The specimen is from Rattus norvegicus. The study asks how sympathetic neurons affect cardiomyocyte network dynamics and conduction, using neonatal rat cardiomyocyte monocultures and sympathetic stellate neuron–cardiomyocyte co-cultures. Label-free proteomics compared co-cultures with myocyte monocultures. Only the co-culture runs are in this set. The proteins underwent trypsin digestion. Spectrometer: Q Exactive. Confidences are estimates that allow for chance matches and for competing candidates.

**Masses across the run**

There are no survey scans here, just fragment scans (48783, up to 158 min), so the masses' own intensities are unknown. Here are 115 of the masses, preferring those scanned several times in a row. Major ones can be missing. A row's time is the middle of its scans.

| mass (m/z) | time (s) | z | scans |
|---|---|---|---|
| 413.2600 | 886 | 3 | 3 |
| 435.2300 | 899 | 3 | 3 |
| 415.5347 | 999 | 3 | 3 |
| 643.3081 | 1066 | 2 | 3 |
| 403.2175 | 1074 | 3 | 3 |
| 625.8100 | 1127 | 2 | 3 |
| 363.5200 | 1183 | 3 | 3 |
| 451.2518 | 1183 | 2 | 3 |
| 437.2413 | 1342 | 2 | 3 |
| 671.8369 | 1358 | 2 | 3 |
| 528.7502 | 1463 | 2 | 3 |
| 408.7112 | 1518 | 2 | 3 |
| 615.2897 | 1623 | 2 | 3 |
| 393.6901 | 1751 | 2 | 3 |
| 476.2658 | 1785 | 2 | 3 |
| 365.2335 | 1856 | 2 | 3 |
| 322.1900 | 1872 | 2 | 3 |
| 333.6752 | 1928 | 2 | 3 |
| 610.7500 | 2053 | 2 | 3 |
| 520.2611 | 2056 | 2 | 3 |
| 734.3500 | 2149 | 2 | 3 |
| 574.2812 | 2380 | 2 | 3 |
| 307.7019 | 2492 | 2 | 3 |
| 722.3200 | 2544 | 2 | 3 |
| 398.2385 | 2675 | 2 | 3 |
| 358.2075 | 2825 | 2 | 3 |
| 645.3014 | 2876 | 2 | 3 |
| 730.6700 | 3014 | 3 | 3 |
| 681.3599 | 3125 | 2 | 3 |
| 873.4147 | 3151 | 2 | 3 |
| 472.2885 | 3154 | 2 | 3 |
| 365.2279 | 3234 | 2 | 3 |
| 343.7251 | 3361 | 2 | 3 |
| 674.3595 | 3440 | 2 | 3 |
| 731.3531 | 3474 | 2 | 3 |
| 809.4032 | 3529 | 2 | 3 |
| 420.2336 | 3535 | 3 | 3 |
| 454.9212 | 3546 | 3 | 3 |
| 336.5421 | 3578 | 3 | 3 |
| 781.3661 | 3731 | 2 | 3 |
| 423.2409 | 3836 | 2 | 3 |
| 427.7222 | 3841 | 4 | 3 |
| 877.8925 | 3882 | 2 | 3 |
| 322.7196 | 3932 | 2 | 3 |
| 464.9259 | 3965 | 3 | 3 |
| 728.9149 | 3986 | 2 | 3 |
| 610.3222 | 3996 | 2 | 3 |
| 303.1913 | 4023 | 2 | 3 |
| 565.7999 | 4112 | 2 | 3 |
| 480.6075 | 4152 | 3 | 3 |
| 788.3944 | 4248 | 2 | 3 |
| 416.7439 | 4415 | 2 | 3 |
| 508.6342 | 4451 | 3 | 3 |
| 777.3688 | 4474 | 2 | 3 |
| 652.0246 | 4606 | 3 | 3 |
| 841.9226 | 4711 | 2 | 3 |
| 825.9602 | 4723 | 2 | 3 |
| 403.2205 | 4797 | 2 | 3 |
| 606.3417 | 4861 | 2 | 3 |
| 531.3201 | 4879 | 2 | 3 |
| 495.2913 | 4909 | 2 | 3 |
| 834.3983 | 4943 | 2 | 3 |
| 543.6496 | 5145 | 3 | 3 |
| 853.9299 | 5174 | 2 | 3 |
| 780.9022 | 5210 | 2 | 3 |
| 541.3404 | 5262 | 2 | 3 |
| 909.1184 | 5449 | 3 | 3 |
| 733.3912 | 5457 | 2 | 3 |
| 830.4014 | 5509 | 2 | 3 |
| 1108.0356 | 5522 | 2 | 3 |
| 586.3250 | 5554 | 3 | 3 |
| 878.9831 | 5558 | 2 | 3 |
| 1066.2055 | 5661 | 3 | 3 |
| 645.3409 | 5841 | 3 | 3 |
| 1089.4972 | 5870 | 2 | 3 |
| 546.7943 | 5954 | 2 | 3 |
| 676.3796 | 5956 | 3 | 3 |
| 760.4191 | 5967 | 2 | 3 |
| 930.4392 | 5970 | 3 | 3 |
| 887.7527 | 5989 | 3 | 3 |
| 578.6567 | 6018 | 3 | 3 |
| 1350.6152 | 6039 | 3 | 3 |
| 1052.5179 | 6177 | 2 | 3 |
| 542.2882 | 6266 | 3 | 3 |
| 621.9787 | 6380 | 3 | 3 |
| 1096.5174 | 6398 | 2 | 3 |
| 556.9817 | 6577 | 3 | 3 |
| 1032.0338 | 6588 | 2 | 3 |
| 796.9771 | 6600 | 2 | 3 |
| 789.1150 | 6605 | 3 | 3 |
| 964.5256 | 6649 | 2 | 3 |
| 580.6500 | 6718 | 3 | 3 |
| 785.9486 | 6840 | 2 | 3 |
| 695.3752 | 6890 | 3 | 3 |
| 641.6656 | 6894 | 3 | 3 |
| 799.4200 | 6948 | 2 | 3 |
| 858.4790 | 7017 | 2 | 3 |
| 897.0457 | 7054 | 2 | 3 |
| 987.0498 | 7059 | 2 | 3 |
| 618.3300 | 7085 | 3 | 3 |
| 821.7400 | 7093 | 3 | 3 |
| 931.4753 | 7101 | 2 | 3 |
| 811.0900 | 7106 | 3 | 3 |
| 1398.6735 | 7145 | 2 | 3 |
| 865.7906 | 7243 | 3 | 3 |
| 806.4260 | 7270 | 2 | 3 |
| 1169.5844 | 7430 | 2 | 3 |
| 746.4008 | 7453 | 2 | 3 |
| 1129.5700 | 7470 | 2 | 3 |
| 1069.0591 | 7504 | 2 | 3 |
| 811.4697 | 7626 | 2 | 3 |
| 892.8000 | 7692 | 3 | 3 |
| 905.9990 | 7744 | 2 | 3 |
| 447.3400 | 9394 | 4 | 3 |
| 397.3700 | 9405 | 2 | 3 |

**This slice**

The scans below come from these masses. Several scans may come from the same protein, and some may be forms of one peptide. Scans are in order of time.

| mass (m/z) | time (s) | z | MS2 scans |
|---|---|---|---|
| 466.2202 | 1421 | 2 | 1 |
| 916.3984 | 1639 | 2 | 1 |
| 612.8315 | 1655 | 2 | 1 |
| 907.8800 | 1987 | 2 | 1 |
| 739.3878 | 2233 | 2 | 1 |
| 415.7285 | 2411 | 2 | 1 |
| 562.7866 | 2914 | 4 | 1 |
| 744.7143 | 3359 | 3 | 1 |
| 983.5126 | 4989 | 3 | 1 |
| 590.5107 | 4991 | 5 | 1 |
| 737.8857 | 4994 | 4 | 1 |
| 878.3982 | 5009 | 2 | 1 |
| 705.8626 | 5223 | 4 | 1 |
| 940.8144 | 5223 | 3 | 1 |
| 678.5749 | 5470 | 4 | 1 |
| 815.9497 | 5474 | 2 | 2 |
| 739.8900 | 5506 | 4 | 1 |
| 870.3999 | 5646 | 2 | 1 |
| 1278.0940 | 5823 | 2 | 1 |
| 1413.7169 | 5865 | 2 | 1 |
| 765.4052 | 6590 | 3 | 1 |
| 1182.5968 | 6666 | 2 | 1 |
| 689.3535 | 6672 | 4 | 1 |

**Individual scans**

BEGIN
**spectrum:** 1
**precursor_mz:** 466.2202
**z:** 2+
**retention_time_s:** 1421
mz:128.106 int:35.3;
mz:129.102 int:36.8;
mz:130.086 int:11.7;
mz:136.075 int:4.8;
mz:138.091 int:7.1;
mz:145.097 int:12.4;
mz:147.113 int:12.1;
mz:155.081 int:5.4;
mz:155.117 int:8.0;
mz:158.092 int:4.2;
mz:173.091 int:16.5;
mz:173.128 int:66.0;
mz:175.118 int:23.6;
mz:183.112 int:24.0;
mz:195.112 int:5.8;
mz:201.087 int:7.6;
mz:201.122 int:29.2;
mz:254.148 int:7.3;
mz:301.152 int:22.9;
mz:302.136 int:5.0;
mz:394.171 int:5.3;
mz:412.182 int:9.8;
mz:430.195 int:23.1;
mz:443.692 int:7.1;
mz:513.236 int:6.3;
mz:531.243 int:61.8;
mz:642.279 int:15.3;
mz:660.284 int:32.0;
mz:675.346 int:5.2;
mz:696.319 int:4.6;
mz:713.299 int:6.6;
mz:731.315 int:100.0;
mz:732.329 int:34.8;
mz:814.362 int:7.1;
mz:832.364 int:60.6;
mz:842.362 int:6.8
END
Peak assignments: 147.11: y1 +K | 301.15: y3 +N[-17.0265]G | 430.20: y4 +E | 531.24: y5 +T | 660.28: y6 +E | 731.32: y7 +A | 832.36: y8 +T | 201.12: b2 +VT | 129.10: y1-H2O | 130.09: y1-NH3 | 412.18: y4-H2O | 513.24: y5-H2O | 642.28: y6-H2O | 713.30: y7-H2O | 814.36: y8-H2O | 183.11: b2-H2O | 254.15: b3-H2O | 173.13: a2 | 145.10: internal TA-CO | 155.08: internal TA-H2O | 173.09: internal TA | 201.09: internal AE | 302.14: internal TAE
Possible peptides:
1. VTAETEN[-17.0265]GK, 70%
Protein: Myosin-7 (Myh7, P02564) (or a close relative), if the peptide is right

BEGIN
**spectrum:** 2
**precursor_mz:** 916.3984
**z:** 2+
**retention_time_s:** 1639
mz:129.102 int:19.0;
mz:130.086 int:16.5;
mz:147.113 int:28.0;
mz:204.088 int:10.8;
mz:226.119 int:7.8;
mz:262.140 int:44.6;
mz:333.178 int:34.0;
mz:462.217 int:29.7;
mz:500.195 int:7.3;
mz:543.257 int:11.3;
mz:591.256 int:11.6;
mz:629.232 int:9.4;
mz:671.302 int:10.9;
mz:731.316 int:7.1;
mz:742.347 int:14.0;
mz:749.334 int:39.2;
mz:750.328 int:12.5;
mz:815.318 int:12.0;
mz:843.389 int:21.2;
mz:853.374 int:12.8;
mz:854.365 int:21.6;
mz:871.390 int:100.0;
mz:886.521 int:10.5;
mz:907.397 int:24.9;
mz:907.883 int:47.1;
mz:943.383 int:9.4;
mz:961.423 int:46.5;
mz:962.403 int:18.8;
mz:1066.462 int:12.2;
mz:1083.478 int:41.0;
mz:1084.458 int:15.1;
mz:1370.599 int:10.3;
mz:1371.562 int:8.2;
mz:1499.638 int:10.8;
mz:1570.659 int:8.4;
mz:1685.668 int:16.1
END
Peak assignments: 147.11: y1 +K | 262.14: y2 +D | 333.18: y3 +A | 462.22: y4 +E | 591.26: y5 +E | 749.33: y7 +GT | 961.42: y9 +PD | 543.26: b4 | 671.30: b5 +Q | 742.35: b6 +A | 871.39: b7 +E | 1083.48: b9 +PD | 1370.60: b12 +GTE | 1499.64: b13 +E | 750.33: b13²⁺ | 1570.66: b14 +A | 1685.67: b15 +D | 129.10: y1-H2O | 130.09: y1-NH3 | 731.32: y7-H2O | 943.38: y9-H2O | 853.37: b7-H2O | 854.37: b7-NH3 | 1066.46: b9-NH3 | 907.40: precursor-H2O²⁺ | 907.88: precursor-NH3²⁺ | 500.20: internal PDGTE
Possible peptides:
1. QREEQAEPDGTEEADK, 99%
Protein: Myosin-7 (Myh7, P02564)

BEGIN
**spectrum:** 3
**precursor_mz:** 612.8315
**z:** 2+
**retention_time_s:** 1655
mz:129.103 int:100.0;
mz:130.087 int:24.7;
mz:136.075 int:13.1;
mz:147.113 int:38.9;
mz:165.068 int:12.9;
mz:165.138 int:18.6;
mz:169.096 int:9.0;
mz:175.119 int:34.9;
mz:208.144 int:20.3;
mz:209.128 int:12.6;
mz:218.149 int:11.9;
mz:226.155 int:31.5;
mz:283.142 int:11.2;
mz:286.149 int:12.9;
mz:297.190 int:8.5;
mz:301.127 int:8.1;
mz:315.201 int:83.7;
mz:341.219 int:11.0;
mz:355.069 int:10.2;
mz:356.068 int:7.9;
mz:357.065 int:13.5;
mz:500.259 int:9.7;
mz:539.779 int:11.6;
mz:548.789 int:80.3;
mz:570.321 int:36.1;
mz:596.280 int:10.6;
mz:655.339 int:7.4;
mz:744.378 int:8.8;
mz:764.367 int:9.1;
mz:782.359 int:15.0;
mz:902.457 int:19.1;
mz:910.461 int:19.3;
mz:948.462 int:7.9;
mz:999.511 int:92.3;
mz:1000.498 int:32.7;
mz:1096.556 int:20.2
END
Peak assignments: 147.11: y1 +K | 218.15: y2 +A | 315.20: y3 +P | 570.32: y6 +PGT | 744.38: y8 +SS | 902.46: y10 +SA | 999.51: y11 +P | 500.26: y11²⁺ | 1096.56: y12 +P | 548.79: y12²⁺ | 226.16: b2 +KP | 655.34: b7 | 910.46: b10 +PGT | 539.78: b12²⁺ +PA | 129.10: y1-H2O | 130.09: y1-NH3 | 297.19: y3-H2O | 208.14: b2-H2O | 209.13: b2-NH3 | 169.10: internal PA
Possible peptides:
1. KPPSASSPGTPAK, 99%
Protein: Golgi reassembly-stacking protein 1 (Gorasp1, O35254)

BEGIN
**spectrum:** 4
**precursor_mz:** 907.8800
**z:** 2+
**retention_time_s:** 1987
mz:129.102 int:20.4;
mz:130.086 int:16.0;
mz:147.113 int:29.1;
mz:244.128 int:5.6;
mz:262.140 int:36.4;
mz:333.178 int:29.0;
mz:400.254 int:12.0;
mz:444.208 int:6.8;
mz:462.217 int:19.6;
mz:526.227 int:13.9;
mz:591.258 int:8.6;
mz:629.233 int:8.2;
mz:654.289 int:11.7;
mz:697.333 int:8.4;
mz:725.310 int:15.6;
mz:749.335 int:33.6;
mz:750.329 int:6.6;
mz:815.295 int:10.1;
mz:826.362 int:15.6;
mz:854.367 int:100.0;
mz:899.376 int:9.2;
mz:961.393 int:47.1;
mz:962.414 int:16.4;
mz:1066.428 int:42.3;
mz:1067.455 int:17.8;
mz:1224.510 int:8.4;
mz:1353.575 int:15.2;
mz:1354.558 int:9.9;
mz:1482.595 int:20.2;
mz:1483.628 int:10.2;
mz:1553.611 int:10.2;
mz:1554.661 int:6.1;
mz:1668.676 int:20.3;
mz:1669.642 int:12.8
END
Relative to scan 2, this peptide measures about 17.04 Da lighter. Shared peaks include scan 2's y1, y2, y3, y4, y5 and y7. Moved by the same mass: scan 2's b4 to 526.23, b6 to 725.31, b7 to 854.37, b9 to 1066.43, b12 to 1353.58.
Peak assignments: 147.11: y1 +K | 262.14: y2 +D | 333.18: y3 +A | 462.22: y4 +E | 591.26: y5 +E | 749.34: y7 +GT | 961.39: y9 +PD | 526.23: b4 | 654.29: b5 +Q | 725.31: b6 +A | 854.37: b7 +E | 1066.43: b9 +PD | 1224.51: b11 +GT | 1353.58: b12 +E | 1482.60: b13 +E | 1553.61: b14 +A | 1668.68: b15 +D | 129.10: y1-H2O | 130.09: y1-NH3 | 244.13: y2-H2O | 444.21: y4-H2O | 899.38: precursor-NH3²⁺
Possible peptides:
1. [-17.0265]-QREEQAEPDGTEEADK, 90%
Protein: Myosin-7 (Myh7, P02564)

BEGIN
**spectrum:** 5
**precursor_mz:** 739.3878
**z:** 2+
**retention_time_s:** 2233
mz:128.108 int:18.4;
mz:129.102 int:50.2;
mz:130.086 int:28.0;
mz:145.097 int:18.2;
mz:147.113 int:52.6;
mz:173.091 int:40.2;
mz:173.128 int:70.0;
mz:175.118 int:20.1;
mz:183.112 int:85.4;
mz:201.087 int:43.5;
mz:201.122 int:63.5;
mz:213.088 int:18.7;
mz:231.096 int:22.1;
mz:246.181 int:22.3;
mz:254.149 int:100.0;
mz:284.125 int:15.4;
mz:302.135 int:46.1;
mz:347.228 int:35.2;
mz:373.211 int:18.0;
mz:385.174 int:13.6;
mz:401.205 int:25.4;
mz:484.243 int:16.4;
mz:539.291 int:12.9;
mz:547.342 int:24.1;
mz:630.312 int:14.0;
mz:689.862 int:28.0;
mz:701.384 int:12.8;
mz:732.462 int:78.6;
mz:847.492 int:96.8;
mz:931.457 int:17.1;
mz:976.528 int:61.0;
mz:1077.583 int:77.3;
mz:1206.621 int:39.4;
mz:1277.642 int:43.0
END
Peak assignments: 147.11: y1 +K | 246.18: y2 +V | 347.23: y3 +T | 547.34: y5 +TV | 732.46: y7 +GK | 847.49: y8 +N[+0.9840] | 976.53: y9 +E | 1077.58: y10 +T | 539.29: y10²⁺ | 1206.62: y11 +E | 1277.64: y12 +A | 689.86: y13²⁺ +T | 201.12: b2 +VT | 401.21: b4 +AE | 129.10: y1-H2O | 130.09: y1-NH3 | 183.11: b2-H2O | 254.15: b3-H2O | 484.24: b5-H2O | 173.13: a2 | 373.21: a4 | 145.10: internal TA-CO | 173.09: internal TA | 201.09: internal AE | 213.09: internal ET-H2O | 231.10: internal ET | 284.13: internal TAE-H2O | 302.14: internal TAE
Possible peptides:
1. VTAETEN[+0.9840]GKTVTVK, 99%
Protein: Myosin-7 (Myh7, P02564) (or a close relative)

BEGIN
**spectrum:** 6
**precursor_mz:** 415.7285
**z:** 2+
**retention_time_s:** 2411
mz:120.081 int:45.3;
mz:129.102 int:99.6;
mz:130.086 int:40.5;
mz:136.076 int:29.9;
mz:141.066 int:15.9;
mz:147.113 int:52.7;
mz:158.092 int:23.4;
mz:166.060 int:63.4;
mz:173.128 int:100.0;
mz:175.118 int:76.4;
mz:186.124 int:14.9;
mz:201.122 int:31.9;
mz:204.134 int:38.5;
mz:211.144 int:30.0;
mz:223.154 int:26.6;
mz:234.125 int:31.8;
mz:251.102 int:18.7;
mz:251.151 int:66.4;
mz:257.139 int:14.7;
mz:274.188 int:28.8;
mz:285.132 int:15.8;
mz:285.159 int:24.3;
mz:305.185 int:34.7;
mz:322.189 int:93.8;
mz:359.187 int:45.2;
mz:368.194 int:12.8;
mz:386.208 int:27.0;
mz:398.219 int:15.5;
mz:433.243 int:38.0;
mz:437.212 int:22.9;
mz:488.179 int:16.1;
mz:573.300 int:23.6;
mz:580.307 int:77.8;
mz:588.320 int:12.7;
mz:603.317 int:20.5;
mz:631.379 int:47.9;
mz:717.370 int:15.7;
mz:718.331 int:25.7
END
Peak assignments: 147.11: y1 +K | 204.13: y2 +G | 305.19: y3 +T | 433.24: y5 +GA | 580.31: y6 +F | 717.37: y7 +H | 359.19: y7²⁺ | 251.15: b2 +IH | 398.22: b3 +F | 129.10: y1-H2O | 130.09: y1-NH3 | 186.12: y2-H2O | 223.15: a2 | 120.08: imm. F
Possible peptides:
1. IHFGATGK, 99%
Protein: Myosin-7 (Myh7, P02564) (or a close relative)

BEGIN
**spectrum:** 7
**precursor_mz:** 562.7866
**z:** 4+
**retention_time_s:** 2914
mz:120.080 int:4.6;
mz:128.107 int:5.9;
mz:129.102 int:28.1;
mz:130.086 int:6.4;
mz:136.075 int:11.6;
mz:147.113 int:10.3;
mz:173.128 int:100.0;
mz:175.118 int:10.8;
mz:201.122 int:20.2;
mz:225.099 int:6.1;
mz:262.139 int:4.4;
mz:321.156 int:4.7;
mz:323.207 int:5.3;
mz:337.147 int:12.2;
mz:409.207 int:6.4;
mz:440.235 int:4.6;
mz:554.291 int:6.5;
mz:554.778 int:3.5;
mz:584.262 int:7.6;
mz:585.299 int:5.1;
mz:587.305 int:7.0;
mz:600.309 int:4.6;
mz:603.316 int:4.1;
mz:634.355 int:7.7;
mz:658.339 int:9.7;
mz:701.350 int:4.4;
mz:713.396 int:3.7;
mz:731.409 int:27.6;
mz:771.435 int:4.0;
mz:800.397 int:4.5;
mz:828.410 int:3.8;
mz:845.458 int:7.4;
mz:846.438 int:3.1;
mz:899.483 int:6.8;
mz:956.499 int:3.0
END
Peak assignments: 147.11: y1 +K | 262.14: y2 +D | 409.21: y3 +F | 634.36: y5 +PK | 731.41: y6 +P | 845.46: y7 +N | 201.12: b2 +TV | 701.35: b18³⁺ | 129.10: y1-H2O | 130.09: y1-NH3 | 713.40: y6-H2O | 173.13: a2 | 323.21: internal PPK | 585.30: internal PPKFD | 120.08: imm. F
Possible peptides:
1. TVTVKEDQVM[+15.9949]QQNPPKFDK, 90%
Protein: Myosin-7 (Myh7, P02564) (or a close relative)

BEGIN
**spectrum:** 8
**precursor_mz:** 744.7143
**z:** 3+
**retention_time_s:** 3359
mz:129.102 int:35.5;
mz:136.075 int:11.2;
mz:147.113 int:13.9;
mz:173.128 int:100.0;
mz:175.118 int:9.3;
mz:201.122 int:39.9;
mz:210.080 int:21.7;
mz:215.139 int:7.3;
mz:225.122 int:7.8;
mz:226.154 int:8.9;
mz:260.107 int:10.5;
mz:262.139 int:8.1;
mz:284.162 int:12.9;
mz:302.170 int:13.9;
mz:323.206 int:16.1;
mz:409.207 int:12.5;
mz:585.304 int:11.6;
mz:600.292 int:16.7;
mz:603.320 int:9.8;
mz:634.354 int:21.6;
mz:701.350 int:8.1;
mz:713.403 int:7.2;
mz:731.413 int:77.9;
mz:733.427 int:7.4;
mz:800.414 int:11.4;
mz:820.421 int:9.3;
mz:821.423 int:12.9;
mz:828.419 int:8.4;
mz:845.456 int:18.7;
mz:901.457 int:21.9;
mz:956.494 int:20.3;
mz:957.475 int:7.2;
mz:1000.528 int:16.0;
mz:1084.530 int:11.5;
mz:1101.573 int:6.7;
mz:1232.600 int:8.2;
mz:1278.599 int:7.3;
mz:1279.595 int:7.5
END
Relative to scan 7, this peptide measures about 16.00 Da lighter. Recurring here: that scan's b2, y1, y2, y3, y5, y6 and y7.
Peak assignments: 147.11: y1 +K | 262.14: y2 +D | 409.21: y3 +F | 634.35: y5 +PK | 731.41: y6 +P | 845.46: y7 +N | 1101.57: y9 +QQ | 1232.60: y10 +M | 201.12: b2 +TV | 302.17: b3 +T | 901.46: b8 | 1000.53: b9 +V | 129.10: y1-H2O | 713.40: y6-H2O | 828.42: y7-NH3 | 956.49: y8-NH3 | 1084.53: y9-NH3 | 957.48: y16-NH3²⁺ | 284.16: b3-H2O | 173.13: a2 | 226.15: internal PK | 260.11: internal MQ | 323.21: internal PPK | 585.30: internal PPKFD
Possible peptides:
1. TVTVKEDQVMQQNPPKFDK, 99%
Protein: Myosin-7 (Myh7, P02564) (or a close relative)

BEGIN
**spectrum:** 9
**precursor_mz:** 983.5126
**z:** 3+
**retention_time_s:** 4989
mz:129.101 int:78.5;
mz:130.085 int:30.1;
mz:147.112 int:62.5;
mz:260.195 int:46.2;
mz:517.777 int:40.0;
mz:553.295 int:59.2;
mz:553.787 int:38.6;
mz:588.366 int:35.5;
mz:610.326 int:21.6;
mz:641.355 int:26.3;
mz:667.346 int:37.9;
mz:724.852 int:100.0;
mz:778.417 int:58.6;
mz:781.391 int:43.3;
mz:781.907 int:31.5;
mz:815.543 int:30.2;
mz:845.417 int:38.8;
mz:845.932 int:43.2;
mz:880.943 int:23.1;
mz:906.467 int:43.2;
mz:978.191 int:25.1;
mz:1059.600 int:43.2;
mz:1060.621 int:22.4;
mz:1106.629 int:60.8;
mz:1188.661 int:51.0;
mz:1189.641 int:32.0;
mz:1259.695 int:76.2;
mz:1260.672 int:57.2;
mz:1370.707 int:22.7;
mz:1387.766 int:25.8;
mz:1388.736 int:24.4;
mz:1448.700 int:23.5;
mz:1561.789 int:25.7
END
Peak assignments: 147.11: y1 +K | 260.20: y2 +I | 588.37: y5 +NTL | 815.54: y7 +KV | 1059.60: y9 +ED | 1188.66: y10 +E | 1259.70: y11 +A | 1387.77: y12 +Q | 641.36: b6 | 778.42: b7 +H | 906.47: b8 +Q | 517.78: b9²⁺ +Q | 553.30: b10²⁺ +A | 667.35: b12²⁺ +LD | 1448.70: b13 +D | 724.85: b13²⁺ | 1561.79: b14 +L | 781.39: b14²⁺ | 845.42: b15²⁺ +Q | 880.94: b16²⁺ +A | 129.10: y1-H2O | 130.09: y1-NH3 | 1370.71: y12-NH3
Possible peptides:
1. KALQEAHQQALDDLQAEEDKVNTLIK, 99%
Protein: a variant or close relative of Myosin-7 (Myh7, P02564)

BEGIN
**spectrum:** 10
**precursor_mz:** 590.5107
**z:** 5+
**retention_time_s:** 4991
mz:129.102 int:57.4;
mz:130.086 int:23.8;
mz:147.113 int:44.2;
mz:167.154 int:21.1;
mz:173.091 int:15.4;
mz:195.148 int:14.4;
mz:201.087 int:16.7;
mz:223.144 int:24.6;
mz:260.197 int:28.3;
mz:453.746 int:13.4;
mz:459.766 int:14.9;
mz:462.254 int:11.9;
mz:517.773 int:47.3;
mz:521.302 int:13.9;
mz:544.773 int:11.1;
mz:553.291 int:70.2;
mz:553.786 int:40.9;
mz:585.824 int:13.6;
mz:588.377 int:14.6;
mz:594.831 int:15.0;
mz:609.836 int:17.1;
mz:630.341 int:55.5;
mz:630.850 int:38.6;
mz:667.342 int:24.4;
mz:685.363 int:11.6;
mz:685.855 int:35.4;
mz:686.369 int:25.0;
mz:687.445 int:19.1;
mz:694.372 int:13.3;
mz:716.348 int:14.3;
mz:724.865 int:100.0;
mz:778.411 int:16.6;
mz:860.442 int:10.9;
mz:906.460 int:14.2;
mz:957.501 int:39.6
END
The same neutral mass as scan 9, in a different charge state and at about the same time. Shared peaks include scan 9's b7, b9²⁺, b10²⁺, b12²⁺, b13²⁺, y1, y2 and y5.
Peak assignments: 147.11: y1 +K | 260.20: y2 +I | 588.38: y5 +NTL | 687.45: y6 +V | 594.83: y10²⁺ | 630.34: y11²⁺ +A | 694.37: y12²⁺ +Q | 778.41: b7 | 453.75: b8²⁺ +Q | 517.77: b9²⁺ +Q | 553.29: b10²⁺ +A | 609.84: b11²⁺ +L | 667.34: b12²⁺ +D | 724.87: b13²⁺ +D | 129.10: y1-H2O | 130.09: y1-NH3 | 521.30: y9-H2O²⁺ | 585.82: y10-H2O²⁺ | 685.36: y12-H2O²⁺ | 685.86: y12-NH3²⁺ | 544.77: b10-NH3²⁺ | 716.35: b13-NH3²⁺ | 173.09: internal EA-CO | 201.09: internal EA
Possible peptides:
1. KALQEAHQQALDDLQAEEDKVNTLIK, 99%
Protein: a variant or close relative of Myosin-7 (Myh7, P02564)

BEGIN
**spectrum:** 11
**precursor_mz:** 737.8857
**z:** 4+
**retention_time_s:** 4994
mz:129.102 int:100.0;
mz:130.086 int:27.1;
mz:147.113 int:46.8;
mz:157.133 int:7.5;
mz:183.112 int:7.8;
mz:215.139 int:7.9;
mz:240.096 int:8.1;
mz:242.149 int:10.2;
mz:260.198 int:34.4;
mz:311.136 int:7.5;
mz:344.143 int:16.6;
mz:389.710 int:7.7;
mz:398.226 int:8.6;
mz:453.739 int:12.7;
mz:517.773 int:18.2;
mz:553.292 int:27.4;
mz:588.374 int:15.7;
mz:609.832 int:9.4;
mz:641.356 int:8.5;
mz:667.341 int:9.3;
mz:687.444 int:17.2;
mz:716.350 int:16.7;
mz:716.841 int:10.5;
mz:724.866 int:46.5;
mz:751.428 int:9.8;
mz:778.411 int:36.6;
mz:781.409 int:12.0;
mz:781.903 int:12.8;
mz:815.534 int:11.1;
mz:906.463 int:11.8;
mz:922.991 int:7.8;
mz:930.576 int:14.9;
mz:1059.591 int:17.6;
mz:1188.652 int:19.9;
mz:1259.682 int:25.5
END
The same neutral mass as scan 9, at another charge and at about the same time. Shared peaks include scan 9's b14²⁺, y1, y2, y5, y7, y9, y10 and y11.
Peak assignments: 147.11: y1 +K | 260.20: y2 +I | 588.37: y5 +NTL | 687.44: y6 +V | 815.53: y7 +K | 930.58: y8 +D | 1059.59: y9 +E | 1188.65: y10 +E | 1259.68: y11 +A | 641.36: b6 | 778.41: b7 +H | 389.71: b7²⁺ | 906.46: b8 +Q | 453.74: b8²⁺ | 517.77: b9²⁺ +Q | 553.29: b10²⁺ +A | 609.83: b11²⁺ +L | 667.34: b12²⁺ +D | 724.87: b13²⁺ +D | 781.41: b14²⁺ +L | 129.10: y1-H2O | 130.09: y1-NH3 | 183.11: b2-NH3 | 716.35: b13-NH3²⁺ | 215.14: internal TL | 242.15: internal LQ | 344.14: internal LDD
Possible peptides:
1. KALQEAHQQALDDLQAEEDKVNTLIK, 99%
Protein: a variant or close relative of Myosin-7 (Myh7, P02564)

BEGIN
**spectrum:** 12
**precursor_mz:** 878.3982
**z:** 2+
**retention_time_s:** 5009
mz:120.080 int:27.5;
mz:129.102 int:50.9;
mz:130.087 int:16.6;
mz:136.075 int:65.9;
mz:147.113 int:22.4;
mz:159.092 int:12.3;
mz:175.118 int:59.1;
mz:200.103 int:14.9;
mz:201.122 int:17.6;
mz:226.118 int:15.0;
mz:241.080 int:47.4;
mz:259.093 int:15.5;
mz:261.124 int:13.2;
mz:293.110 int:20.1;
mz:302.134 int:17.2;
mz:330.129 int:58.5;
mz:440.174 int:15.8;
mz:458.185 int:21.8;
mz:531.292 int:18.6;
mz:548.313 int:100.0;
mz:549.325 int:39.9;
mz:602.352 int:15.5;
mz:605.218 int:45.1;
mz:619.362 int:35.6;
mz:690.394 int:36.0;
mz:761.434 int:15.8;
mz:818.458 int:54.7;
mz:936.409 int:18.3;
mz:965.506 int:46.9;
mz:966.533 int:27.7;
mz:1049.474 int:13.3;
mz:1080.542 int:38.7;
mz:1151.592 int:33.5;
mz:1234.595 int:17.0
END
Peak assignments: 175.12: y1 +R | 548.31: y4 +PYL | 619.36: y5 +A | 690.39: y6 +A | 761.43: y7 +A | 818.46: y8 +G | 965.51: y9 +F | 1080.54: y10 +D | 1151.59: y11 +A | 259.09: b2 +[+42.0106]-TD | 330.13: b3 +A | 458.19: b4 +Q | 605.22: b5 +M[+15.9949] | 531.29: y4-NH3 | 241.08: b2-H2O | 440.17: b4-H2O | 302.13: a3 | 200.10: internal AQ | 261.12: internal PY | 120.08: imm. F | 136.08: imm. Y
Possible peptides:
1. [+42.0106]-TDAQM[+15.9949]ADFGAAAPYLR, 99%
Protein: a variant or close relative of Myosin-7 (Myh7, P02564)

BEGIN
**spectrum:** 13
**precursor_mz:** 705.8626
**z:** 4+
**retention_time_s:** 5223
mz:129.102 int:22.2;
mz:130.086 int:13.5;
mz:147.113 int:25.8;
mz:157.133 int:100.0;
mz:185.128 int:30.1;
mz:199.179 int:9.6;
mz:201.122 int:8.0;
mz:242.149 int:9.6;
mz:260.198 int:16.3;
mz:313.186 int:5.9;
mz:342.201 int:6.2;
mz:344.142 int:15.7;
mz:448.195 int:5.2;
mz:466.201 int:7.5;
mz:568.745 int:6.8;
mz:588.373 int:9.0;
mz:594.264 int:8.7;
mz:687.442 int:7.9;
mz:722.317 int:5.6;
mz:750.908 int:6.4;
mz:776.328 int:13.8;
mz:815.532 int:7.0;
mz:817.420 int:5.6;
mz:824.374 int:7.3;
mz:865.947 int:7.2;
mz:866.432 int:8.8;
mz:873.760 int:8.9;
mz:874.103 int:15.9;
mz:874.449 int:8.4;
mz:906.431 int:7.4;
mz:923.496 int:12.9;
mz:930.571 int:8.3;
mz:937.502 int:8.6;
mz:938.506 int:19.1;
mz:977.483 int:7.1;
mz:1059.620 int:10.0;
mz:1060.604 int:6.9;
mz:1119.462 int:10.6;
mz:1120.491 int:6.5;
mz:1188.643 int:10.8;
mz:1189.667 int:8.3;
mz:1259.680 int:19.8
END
Against scan 11, the neutral mass is about 128.09 Da lighter. Shared peaks include that scan's y1, y2, y5, y6, y7, y8, y10 and y11.
Peak assignments: 147.11: y1 +K | 260.20: y2 +I | 588.37: y5 +NTL | 687.44: y6 +V | 815.53: y7 +K | 930.57: y8 +D | 1059.62: y9 +E | 1188.64: y10 +E | 1259.68: y11 +A | 750.91: y13²⁺ +LQ | 865.95: y15²⁺ +DD | 185.13: b2 +AL | 313.19: b3 +Q | 906.43: b8 | 977.48: b9 +A | 129.10: y1-H2O | 130.09: y1-NH3 | 157.13: a2 | 242.15: internal LQ | 344.14: internal LDD | 466.20: internal QEAH
Possible peptides:
1. ALQEAHQQALDDLQAEEDKVNTLIK, 99%
Protein: a variant or close relative of Myosin-7 (Myh7, P02564)

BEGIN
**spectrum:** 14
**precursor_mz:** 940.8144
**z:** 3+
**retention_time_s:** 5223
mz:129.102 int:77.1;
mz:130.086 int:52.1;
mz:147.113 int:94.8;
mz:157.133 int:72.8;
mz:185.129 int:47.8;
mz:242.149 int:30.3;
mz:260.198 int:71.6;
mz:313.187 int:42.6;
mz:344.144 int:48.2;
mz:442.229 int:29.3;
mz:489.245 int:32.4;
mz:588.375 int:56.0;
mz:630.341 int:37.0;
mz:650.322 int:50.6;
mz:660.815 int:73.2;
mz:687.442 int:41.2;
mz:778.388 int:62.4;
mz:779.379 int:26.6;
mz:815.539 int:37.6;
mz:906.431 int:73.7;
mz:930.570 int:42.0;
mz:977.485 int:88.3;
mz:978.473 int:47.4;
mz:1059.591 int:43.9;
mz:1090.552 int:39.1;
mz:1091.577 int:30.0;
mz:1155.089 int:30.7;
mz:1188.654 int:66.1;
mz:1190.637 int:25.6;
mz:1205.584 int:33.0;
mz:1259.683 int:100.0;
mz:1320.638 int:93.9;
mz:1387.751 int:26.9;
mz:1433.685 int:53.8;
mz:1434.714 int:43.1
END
Same neutral mass as scan 13, in a different charge state and at about the same time. The peaks in common include scan 13's y1, y2, y5, y6, y7, y8, y10 and y11.
Peak assignments: 147.11: y1 +K | 260.20: y2 +I | 588.38: y5 +NTL | 687.44: y6 +V | 815.54: y7 +K | 930.57: y8 +D | 1059.59: y9 +E | 1188.65: y10 +E | 1259.68: y11 +A | 630.34: y11²⁺ | 1387.75: y12 +Q | 185.13: b2 +AL | 313.19: b3 +Q | 442.23: b4 +E | 650.32: b6 +AH | 778.39: b7 +Q | 906.43: b8 +Q | 977.49: b9 +A | 489.25: b9²⁺ | 1090.55: b10 +L | 1205.58: b11 +D | 1320.64: b12 +D | 660.82: b12²⁺ | 1433.69: b13 +L | 129.10: y1-H2O | 130.09: y1-NH3 | 157.13: a2 | 242.15: internal LQ | 344.14: internal LDD
Possible peptides:
1. ALQEAHQQALDDLQAEEDKVNTLIK, 99%
Protein: a variant or close relative of Myosin-7 (Myh7, P02564)

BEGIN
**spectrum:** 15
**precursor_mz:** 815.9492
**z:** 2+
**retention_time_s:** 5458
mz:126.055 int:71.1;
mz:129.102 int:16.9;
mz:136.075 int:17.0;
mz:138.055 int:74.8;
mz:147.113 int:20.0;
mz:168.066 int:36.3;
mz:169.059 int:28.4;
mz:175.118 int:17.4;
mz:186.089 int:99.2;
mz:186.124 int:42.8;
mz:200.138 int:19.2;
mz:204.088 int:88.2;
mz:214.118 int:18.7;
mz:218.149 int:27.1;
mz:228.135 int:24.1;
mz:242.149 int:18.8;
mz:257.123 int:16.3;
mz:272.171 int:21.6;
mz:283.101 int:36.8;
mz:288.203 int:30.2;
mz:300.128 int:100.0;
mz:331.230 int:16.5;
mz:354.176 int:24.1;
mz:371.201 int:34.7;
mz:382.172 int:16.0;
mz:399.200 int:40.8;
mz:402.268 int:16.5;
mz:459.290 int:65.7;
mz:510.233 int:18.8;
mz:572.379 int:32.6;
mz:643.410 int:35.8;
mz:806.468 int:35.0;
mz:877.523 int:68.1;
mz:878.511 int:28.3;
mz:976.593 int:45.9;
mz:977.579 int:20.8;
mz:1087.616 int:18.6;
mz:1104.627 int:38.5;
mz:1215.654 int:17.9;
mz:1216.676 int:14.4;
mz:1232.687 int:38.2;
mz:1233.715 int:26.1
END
Peak assignments: 147.11: y1 +K | 218.15: y2 +A | 331.23: y3 +L | 402.27: y4 +A | 459.29: y5 +G | 572.38: y6 +I | 643.41: y7 +A | 806.47: y8 +Y | 877.52: y9 +A | 976.59: y10 +V | 1104.63: y11 +Q | 1232.69: y12 +Q | 186.09: b2 +GQ | 300.13: b3 +N | 399.20: b4 +V | 129.10: y1-H2O | 200.14: y2-H2O | 1087.62: y11-NH3 | 1215.65: y12-NH3 | 169.06: b2-NH3 | 283.10: b3-NH3 | 382.17: b4-NH3 | 510.23: b5-NH3 | 371.20: a4 | 186.12: internal NV-CO | 214.12: internal NV | 228.14: internal VQ | 242.15: internal AIG | 257.12: internal QQ | 136.08: imm. Y
Possible peptides:
1. GQNVQQVAYAIGALAK, 99%
Protein: Myosin-7 (Myh7, P02564)

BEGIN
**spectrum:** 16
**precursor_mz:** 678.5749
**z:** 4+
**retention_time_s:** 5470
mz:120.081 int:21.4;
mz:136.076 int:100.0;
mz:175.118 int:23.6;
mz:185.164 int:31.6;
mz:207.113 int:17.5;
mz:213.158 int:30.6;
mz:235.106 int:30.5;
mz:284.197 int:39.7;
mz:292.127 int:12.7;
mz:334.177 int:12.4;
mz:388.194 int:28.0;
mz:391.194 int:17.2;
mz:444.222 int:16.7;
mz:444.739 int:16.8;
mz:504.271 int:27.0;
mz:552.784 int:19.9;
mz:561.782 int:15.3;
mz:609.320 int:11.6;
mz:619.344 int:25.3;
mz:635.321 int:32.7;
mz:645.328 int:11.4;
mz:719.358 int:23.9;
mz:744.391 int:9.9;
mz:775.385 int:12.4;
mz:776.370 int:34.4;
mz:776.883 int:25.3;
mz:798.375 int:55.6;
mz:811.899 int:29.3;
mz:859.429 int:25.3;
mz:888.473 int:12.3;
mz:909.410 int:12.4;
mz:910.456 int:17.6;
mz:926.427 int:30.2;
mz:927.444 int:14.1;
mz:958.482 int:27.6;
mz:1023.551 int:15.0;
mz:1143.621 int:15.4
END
Peak assignments: 175.12: y1 +R | 391.19: y3 +TD | 504.27: y4 +L | 635.32: y5 +M | 798.38: y6 +Y | 926.43: y7 +Q | 444.22: b4 | 775.39: b7 +PPH | 388.19: b7²⁺ | 888.47: b8 +I | 444.74: b8²⁺ | 561.78: b10²⁺ +FS | 719.36: b13²⁺ +ISD | 776.37: b14²⁺ +N | 811.90: b15²⁺ +A | 909.41: y7-NH3 | 552.78: b10-H2O²⁺ | 609.32: b11-H2O²⁺ | 207.11: internal FS-CO | 235.11: internal FS | 292.13: internal YQ | 120.08: imm. F | 136.08: imm. Y
Possible peptides:
1. RSEAPPHIFSISDNAYQYMLTDR, 99%
Protein: Myosin-7 (Myh7, P02564) (or a close relative)

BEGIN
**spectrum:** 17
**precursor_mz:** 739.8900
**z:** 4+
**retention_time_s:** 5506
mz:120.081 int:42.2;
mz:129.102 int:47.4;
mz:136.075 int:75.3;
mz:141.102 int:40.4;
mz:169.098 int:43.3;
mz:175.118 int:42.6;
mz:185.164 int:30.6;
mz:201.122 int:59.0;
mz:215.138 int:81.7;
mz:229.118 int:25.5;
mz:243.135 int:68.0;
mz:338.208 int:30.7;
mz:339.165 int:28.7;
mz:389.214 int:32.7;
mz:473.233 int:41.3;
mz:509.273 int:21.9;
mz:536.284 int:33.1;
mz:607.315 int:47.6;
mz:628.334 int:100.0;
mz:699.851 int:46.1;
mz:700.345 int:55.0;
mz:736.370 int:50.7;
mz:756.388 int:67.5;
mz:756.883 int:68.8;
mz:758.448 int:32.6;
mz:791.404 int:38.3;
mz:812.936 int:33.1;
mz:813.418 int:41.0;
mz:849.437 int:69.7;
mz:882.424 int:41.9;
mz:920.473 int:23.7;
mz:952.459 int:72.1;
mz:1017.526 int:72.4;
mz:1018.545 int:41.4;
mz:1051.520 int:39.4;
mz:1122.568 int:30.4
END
Peak assignments: 389.21: y4 | 536.28: y5 +F | 607.32: y6 +A | 736.37: y7 +E | 849.44: y8 +L | 920.47: y9 +A | 1017.53: y10 +P | 509.27: y10²⁺ | 473.23: b4 | 699.85: b13²⁺ | 756.39: b14²⁺ +I | 812.94: b15²⁺ +I | 129.10: y1-H2O | 201.12: y2-NH3 | 120.08: imm. F
Possible peptides:
1. KDQTPGKGTLEDQIIQANPALEAFGNAK with an M+2 precursor, 85%
Protein: Myosin-7 (Myh7, P02564)

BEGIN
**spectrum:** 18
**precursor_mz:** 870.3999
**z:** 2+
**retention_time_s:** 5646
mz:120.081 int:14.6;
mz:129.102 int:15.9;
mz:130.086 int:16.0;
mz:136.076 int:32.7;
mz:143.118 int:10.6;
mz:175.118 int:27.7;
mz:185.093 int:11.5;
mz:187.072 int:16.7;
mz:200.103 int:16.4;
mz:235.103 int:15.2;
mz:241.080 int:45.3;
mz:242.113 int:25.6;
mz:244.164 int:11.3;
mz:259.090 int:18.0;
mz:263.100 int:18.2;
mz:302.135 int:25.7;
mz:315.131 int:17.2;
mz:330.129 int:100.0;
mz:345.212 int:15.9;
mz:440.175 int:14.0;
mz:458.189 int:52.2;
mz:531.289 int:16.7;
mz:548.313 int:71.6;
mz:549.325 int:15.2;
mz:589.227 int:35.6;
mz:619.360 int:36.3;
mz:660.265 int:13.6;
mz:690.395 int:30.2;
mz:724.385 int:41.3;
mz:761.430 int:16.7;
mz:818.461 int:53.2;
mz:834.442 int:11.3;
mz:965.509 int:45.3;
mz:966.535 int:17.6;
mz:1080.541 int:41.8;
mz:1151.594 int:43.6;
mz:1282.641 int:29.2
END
Relative to scan 12, this peptide measures about 16.00 Da lighter. Shared peaks include that scan's y4, y5, y6, y7, y8, y9, y10 and y11. Moved by the same mass: that scan's b5 to 589.23.
Peak assignments: 175.12: y1 +R | 548.31: y4 +PYL | 619.36: y5 +A | 690.40: y6 +A | 761.43: y7 +A | 818.46: y8 +G | 965.51: y9 +F | 1080.54: y10 +D | 1151.59: y11 +A | 1282.64: y12 +M | 259.09: b2 +[+42.0106]-TD | 330.13: b3 +A | 458.19: b4 +Q | 589.23: b5 +M | 660.27: b6 +A | 531.29: y4-NH3 | 241.08: b2-H2O | 440.18: b4-H2O | 302.14: a3 | 187.07: internal DA | 200.10: internal AQ | 263.10: internal DF | 315.13: internal DAQ | 120.08: imm. F | 136.08: imm. Y
Possible peptides:
1. [+42.0106]-TDAQMADFGAAAPYLR, 99%
Protein: a variant or close relative of Myosin-7 (Myh7, P02564)

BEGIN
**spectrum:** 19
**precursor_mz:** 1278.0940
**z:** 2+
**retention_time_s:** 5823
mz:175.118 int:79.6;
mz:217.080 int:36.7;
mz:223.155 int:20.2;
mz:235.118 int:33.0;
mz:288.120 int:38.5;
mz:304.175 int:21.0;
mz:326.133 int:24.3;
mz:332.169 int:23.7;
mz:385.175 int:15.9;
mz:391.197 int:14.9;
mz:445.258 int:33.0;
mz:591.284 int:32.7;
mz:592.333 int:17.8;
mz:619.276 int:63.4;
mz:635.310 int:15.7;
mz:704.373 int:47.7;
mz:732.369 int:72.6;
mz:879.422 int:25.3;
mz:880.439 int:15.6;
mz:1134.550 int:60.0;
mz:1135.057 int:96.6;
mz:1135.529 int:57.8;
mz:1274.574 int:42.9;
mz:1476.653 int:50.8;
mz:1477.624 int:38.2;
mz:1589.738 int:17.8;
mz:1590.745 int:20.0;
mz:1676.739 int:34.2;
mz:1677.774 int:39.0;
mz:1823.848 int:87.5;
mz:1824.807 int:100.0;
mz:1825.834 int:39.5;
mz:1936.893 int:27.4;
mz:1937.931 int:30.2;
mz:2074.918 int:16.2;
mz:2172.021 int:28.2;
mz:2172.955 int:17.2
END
Against scan 16, the neutral mass is about 156.10 Da lighter. Shared peaks include that scan's y1, y3 and y5. Shifted by that mass: that scan's b4 to 288.12 (b3 here), b7 to 619.28 (b6 here), b8 to 732.37 (b7 here).
Peak assignments: 175.12: y1 +R | 391.20: y3 +TD | 635.31: y5 +ML | 1274.57: y10 | 1476.65: y12 +SD | 1589.74: y13 +I | 1676.74: y14 +S | 1823.85: y15 +F | 1936.89: y16 +I | 1134.55: y19²⁺ +PPH | 217.08: b2 +SE | 288.12: b3 +A | 385.18: b4 +P | 619.28: b6 +PH | 732.37: b7 +I | 879.42: b8 +F | 591.28: a6 | 704.37: a7 | 235.12: internal PH | 332.17: internal PPH | 445.26: internal PPHI | 1135.06: y19²⁺+i | 1590.75: y13+i
Possible peptides:
1. SEAPPHIFSISDNAYQYMLTDR, 99%
Protein: Myosin-7 (Myh7, P02564) (or a close relative)

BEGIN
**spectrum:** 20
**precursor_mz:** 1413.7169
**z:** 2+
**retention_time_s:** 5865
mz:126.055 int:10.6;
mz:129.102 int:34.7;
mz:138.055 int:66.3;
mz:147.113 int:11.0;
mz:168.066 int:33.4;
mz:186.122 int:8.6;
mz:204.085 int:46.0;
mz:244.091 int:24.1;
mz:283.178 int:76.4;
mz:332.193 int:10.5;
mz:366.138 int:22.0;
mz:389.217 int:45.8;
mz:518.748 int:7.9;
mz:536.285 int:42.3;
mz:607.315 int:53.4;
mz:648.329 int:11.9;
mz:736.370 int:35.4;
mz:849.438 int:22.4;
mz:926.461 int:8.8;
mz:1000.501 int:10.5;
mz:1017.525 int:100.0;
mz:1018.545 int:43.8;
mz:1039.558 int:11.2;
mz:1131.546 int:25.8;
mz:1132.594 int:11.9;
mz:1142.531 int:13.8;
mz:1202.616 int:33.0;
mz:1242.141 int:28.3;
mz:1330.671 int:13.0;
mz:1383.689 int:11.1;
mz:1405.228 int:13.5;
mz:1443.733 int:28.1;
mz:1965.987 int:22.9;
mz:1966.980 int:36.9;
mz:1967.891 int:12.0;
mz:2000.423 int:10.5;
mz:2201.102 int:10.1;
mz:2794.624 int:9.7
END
Peak assignments: 147.11: y1 +K | 332.19: y3 +NA | 389.22: y4 +G | 536.29: y5 +F | 607.32: y6 +A | 736.37: y7 +E | 849.44: y8 +L | 1017.53: y10 +PA | 1202.62: y12 +AN | 1330.67: y13 +Q | 1443.73: y14 +I | 244.09: b2 +DQ | 1142.53: b11 | 1383.69: b13 +QI | 129.10: y1-H2O | 1000.50: y10-NH3 | 1405.23: precursor-NH3²⁺ | 186.12: internal GK | 283.18: internal PGK
Possible peptides:
1. DQTPGKGTLEDQIIQANPALEAFGNAK, 98%
Protein: Myosin-7 (Myh7, P02564)

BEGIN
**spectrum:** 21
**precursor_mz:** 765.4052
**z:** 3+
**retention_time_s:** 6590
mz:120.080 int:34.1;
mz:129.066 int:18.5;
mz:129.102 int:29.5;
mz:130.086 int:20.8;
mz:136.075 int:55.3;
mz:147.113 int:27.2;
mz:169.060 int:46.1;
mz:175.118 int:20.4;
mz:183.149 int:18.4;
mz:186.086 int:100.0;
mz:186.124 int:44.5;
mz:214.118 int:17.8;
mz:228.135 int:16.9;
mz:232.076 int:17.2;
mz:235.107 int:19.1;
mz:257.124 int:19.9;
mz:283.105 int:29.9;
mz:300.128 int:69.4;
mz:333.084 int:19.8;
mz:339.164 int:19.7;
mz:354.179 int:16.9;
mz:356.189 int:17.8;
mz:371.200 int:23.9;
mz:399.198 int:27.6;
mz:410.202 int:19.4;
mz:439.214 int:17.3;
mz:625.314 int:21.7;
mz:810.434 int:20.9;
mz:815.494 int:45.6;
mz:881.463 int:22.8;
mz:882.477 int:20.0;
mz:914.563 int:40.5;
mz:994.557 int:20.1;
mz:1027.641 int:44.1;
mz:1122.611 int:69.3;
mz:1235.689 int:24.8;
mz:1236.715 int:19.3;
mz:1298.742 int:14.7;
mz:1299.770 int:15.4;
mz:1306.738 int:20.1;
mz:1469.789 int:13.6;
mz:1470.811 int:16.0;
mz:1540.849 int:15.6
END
Relative to scan 15, this peptide measures about 663.31 Da heavier. Shared peaks include that scan's b2, b3, b4 and y1. Moved by the same mass: scan 15's y2 to 881.46 (y7 here), y3 to 994.56 (y8 here), y5 to 1122.61 (y10 here), y6 to 1235.69 (y11 here), y7 to 1306.74 (y12 here).
Peak assignments: 147.11: y1 +K | 439.21: y3 +YE | 625.31: y5 +SV | 810.43: y6 +K[+57.0215] | 881.46: y7 +A | 994.56: y8 +L | 1122.61: y10 +GA | 1235.69: y11 +I | 1306.74: y12 +A | 1469.79: y13 +Y | 1540.85: y14 +A | 186.09: b2 +GQ | 300.13: b3 +N | 399.20: b4 +V | 129.10: y1-H2O | 130.09: y1-NH3 | 169.06: b2-NH3 | 283.11: b3-NH3 | 371.20: a4 | 129.07: internal GA | 186.12: internal NV-CO | 214.12: internal NV | 228.14: internal VQ | 235.11: internal AY | 257.12: internal QQ | 356.19: internal VQQ | 136.08: imm. Y
Possible peptides:
1. GQNVQQVAYAIGALAK[+57.0215]SVYEK, 90%
Protein: Myosin-7 (Myh7, P02564)

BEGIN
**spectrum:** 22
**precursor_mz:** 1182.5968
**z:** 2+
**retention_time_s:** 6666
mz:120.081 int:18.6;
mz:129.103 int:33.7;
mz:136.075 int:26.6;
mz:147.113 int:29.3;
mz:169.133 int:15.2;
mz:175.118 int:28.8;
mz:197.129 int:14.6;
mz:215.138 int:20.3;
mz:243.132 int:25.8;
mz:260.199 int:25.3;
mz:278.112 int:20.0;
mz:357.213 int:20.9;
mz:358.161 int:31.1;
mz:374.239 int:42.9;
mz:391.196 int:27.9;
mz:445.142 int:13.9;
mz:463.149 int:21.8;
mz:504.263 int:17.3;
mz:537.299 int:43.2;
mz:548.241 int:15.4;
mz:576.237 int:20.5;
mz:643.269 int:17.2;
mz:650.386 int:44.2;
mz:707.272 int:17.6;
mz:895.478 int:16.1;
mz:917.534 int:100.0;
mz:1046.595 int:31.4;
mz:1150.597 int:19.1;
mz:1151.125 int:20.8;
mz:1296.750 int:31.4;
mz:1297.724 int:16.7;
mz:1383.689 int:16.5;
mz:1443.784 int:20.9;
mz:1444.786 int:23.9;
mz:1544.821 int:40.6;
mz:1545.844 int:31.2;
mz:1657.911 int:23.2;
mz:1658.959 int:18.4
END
Peak assignments: 147.11: y1 +K | 260.20: y2 +L | 374.24: y3 +N | 537.30: y4 +Y | 650.39: y5 +L | 917.53: y8 +PAV | 1046.60: y9 +E | 1296.75: y11 +LH | 1443.78: y12 +F | 1544.82: y13 +T | 1657.91: y14 +L | 243.13: b2 +IE | 358.16: b3 +D | 576.24: b5 +M[+15.9949]A | 707.27: b6 +M | 129.10: y1-H2O | 357.21: y3-NH3 | 643.27: b6-CH4SO | 215.14: a2 | 548.24: a5 | 1150.60: precursor-CH4SO²⁺ | 278.11: internal YN | 391.20: internal LYN | 463.15: internal EDM[+15.9949]A | 120.08: imm. F | 136.08: imm. Y | 1444.79: y12+i
Possible peptides:
1. IEDM[+15.9949]AMLTFLHEPAVLYNLK, 90%
2. IEDMAM[+15.9949]LTFLHEPAVLYNLK, 10%
The fragments leave the site open.
Protein: Myosin-7 (Myh7, P02564) (or a close relative)

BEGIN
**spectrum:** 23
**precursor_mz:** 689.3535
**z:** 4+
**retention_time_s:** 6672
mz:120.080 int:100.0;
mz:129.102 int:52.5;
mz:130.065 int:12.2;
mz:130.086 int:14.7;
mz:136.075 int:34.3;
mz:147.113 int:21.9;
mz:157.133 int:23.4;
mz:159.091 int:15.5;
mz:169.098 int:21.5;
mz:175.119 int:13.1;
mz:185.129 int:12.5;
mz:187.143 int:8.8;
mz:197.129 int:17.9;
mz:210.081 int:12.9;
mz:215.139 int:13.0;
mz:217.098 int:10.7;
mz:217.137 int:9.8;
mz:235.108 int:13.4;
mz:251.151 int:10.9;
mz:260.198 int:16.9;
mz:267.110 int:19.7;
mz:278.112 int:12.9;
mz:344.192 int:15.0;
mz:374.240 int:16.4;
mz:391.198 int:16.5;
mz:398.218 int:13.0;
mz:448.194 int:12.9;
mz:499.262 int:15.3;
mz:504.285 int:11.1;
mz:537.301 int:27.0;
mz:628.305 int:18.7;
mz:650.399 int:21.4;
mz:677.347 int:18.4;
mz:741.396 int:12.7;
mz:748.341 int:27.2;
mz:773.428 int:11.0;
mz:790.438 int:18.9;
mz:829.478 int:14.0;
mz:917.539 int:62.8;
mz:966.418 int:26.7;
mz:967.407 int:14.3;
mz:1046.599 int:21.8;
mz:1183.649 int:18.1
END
Relative to scan 22, the neutral mass is about 390.21 Da heavier. Recurring here: that scan's y1, y2, y3, y4, y5, y8 and y9.
Peak assignments: 147.11: y1 +K | 260.20: y2 +L | 374.24: y3 +N | 537.30: y4 +Y | 650.40: y5 +L | 917.54: y8 +PAV | 1046.60: y9 +E | 1183.65: y10 +H | 829.48: y14²⁺ | 391.20: b3 +FDK | 504.29: b4 +I | 748.34: b6 +ED | 448.19: b7²⁺ +M[+15.9949] | 966.42: b8 +A | 129.10: y1-H2O | 130.09: y1-NH3 | 235.11: a2 | 169.10: internal PA | 187.14: internal LT-CO | 197.13: internal LT-H2O | 215.14: internal LT | 251.15: internal LH | 267.11: internal HE | 278.11: internal YN | 398.22: internal FLH | 120.08: imm. F | 136.08: imm. Y
Possible peptides:
1. FDKIEDM[+15.9949]AMLTFLHEPAVLYNLK, 90%
2. FDKIEDMAM[+15.9949]LTFLHEPAVLYNLK, 10%
The fragments leave the site open.
Protein: Myosin-7 (Myh7, P02564) (or a close relative)

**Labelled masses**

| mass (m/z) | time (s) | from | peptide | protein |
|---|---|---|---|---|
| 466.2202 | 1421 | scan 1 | VTAETEN[-17.0265]GK (uncertain) | Myh7 (or a close relative), if the peptide is right |
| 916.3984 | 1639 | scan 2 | QREEQAEPDGTEEADK | Myh7 |
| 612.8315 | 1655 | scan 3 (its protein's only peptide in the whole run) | KPPSASSPGTPAK | Gorasp1 (rests on one peptide) |
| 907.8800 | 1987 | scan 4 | [-17.0265]-QREEQAEPDGTEEADK | Myh7 |
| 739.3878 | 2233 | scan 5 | VTAETEN[+0.9840]GKTVTVK | Myh7 (or a close relative) |
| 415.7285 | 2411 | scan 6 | IHFGATGK | Myh7 (or a close relative) |
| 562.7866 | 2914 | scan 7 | TVTVKEDQVM[+15.9949]QQNPPKFDK | Myh7 (or a close relative) |
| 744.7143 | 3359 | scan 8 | TVTVKEDQVMQQNPPKFDK | Myh7 (or a close relative) |
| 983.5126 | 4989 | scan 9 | KALQEAHQQALDDLQAEEDKVNTLIK | a variant or close relative of Myh7 |
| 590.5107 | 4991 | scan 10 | KALQEAHQQALDDLQAEEDKVNTLIK | a variant or close relative of Myh7 |
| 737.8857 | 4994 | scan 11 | KALQEAHQQALDDLQAEEDKVNTLIK | a variant or close relative of Myh7 |
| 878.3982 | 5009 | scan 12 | [+42.0106]-TDAQM[+15.9949]ADFGAAAPYLR | a variant or close relative of Myh7 |
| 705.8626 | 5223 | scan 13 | ALQEAHQQALDDLQAEEDKVNTLIK | a variant or close relative of Myh7 |
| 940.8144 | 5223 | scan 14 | ALQEAHQQALDDLQAEEDKVNTLIK | a variant or close relative of Myh7 |
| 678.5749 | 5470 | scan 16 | RSEAPPHIFSISDNAYQYMLTDR | Myh7 (or a close relative) |
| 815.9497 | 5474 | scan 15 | GQNVQQVAYAIGALAK | Myh7 |
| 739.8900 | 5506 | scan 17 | KDQTPGKGTLEDQIIQANPALEAFGNAK with an M+2 precursor | Myh7 |
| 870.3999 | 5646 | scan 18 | [+42.0106]-TDAQMADFGAAAPYLR | a variant or close relative of Myh7 |
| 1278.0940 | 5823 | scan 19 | SEAPPHIFSISDNAYQYMLTDR | Myh7 (or a close relative) |
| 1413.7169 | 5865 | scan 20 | DQTPGKGTLEDQIIQANPALEAFGNAK | Myh7 |
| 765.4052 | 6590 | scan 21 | GQNVQQVAYAIGALAK[+57.0215]SVYEK | Myh7 |
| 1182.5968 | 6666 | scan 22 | IEDM[+15.9949]AMLTFLHEPAVLYNLK (site uncertain) | Myh7 (or a close relative) |
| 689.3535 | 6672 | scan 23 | FDKIEDM[+15.9949]AMLTFLHEPAVLYNLK (site uncertain) | Myh7 (or a close relative) |

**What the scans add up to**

- Scans 2, 4, 5, 6, 7, 8, 9, 10, 11, 12, 13, 14, 15, 16, 17, 18, 19, 20, 21, 22 and 23: 15 peptides of Myosin-7 (Myh7, P02564) or of its close relatives. Scan 1 may belong here too.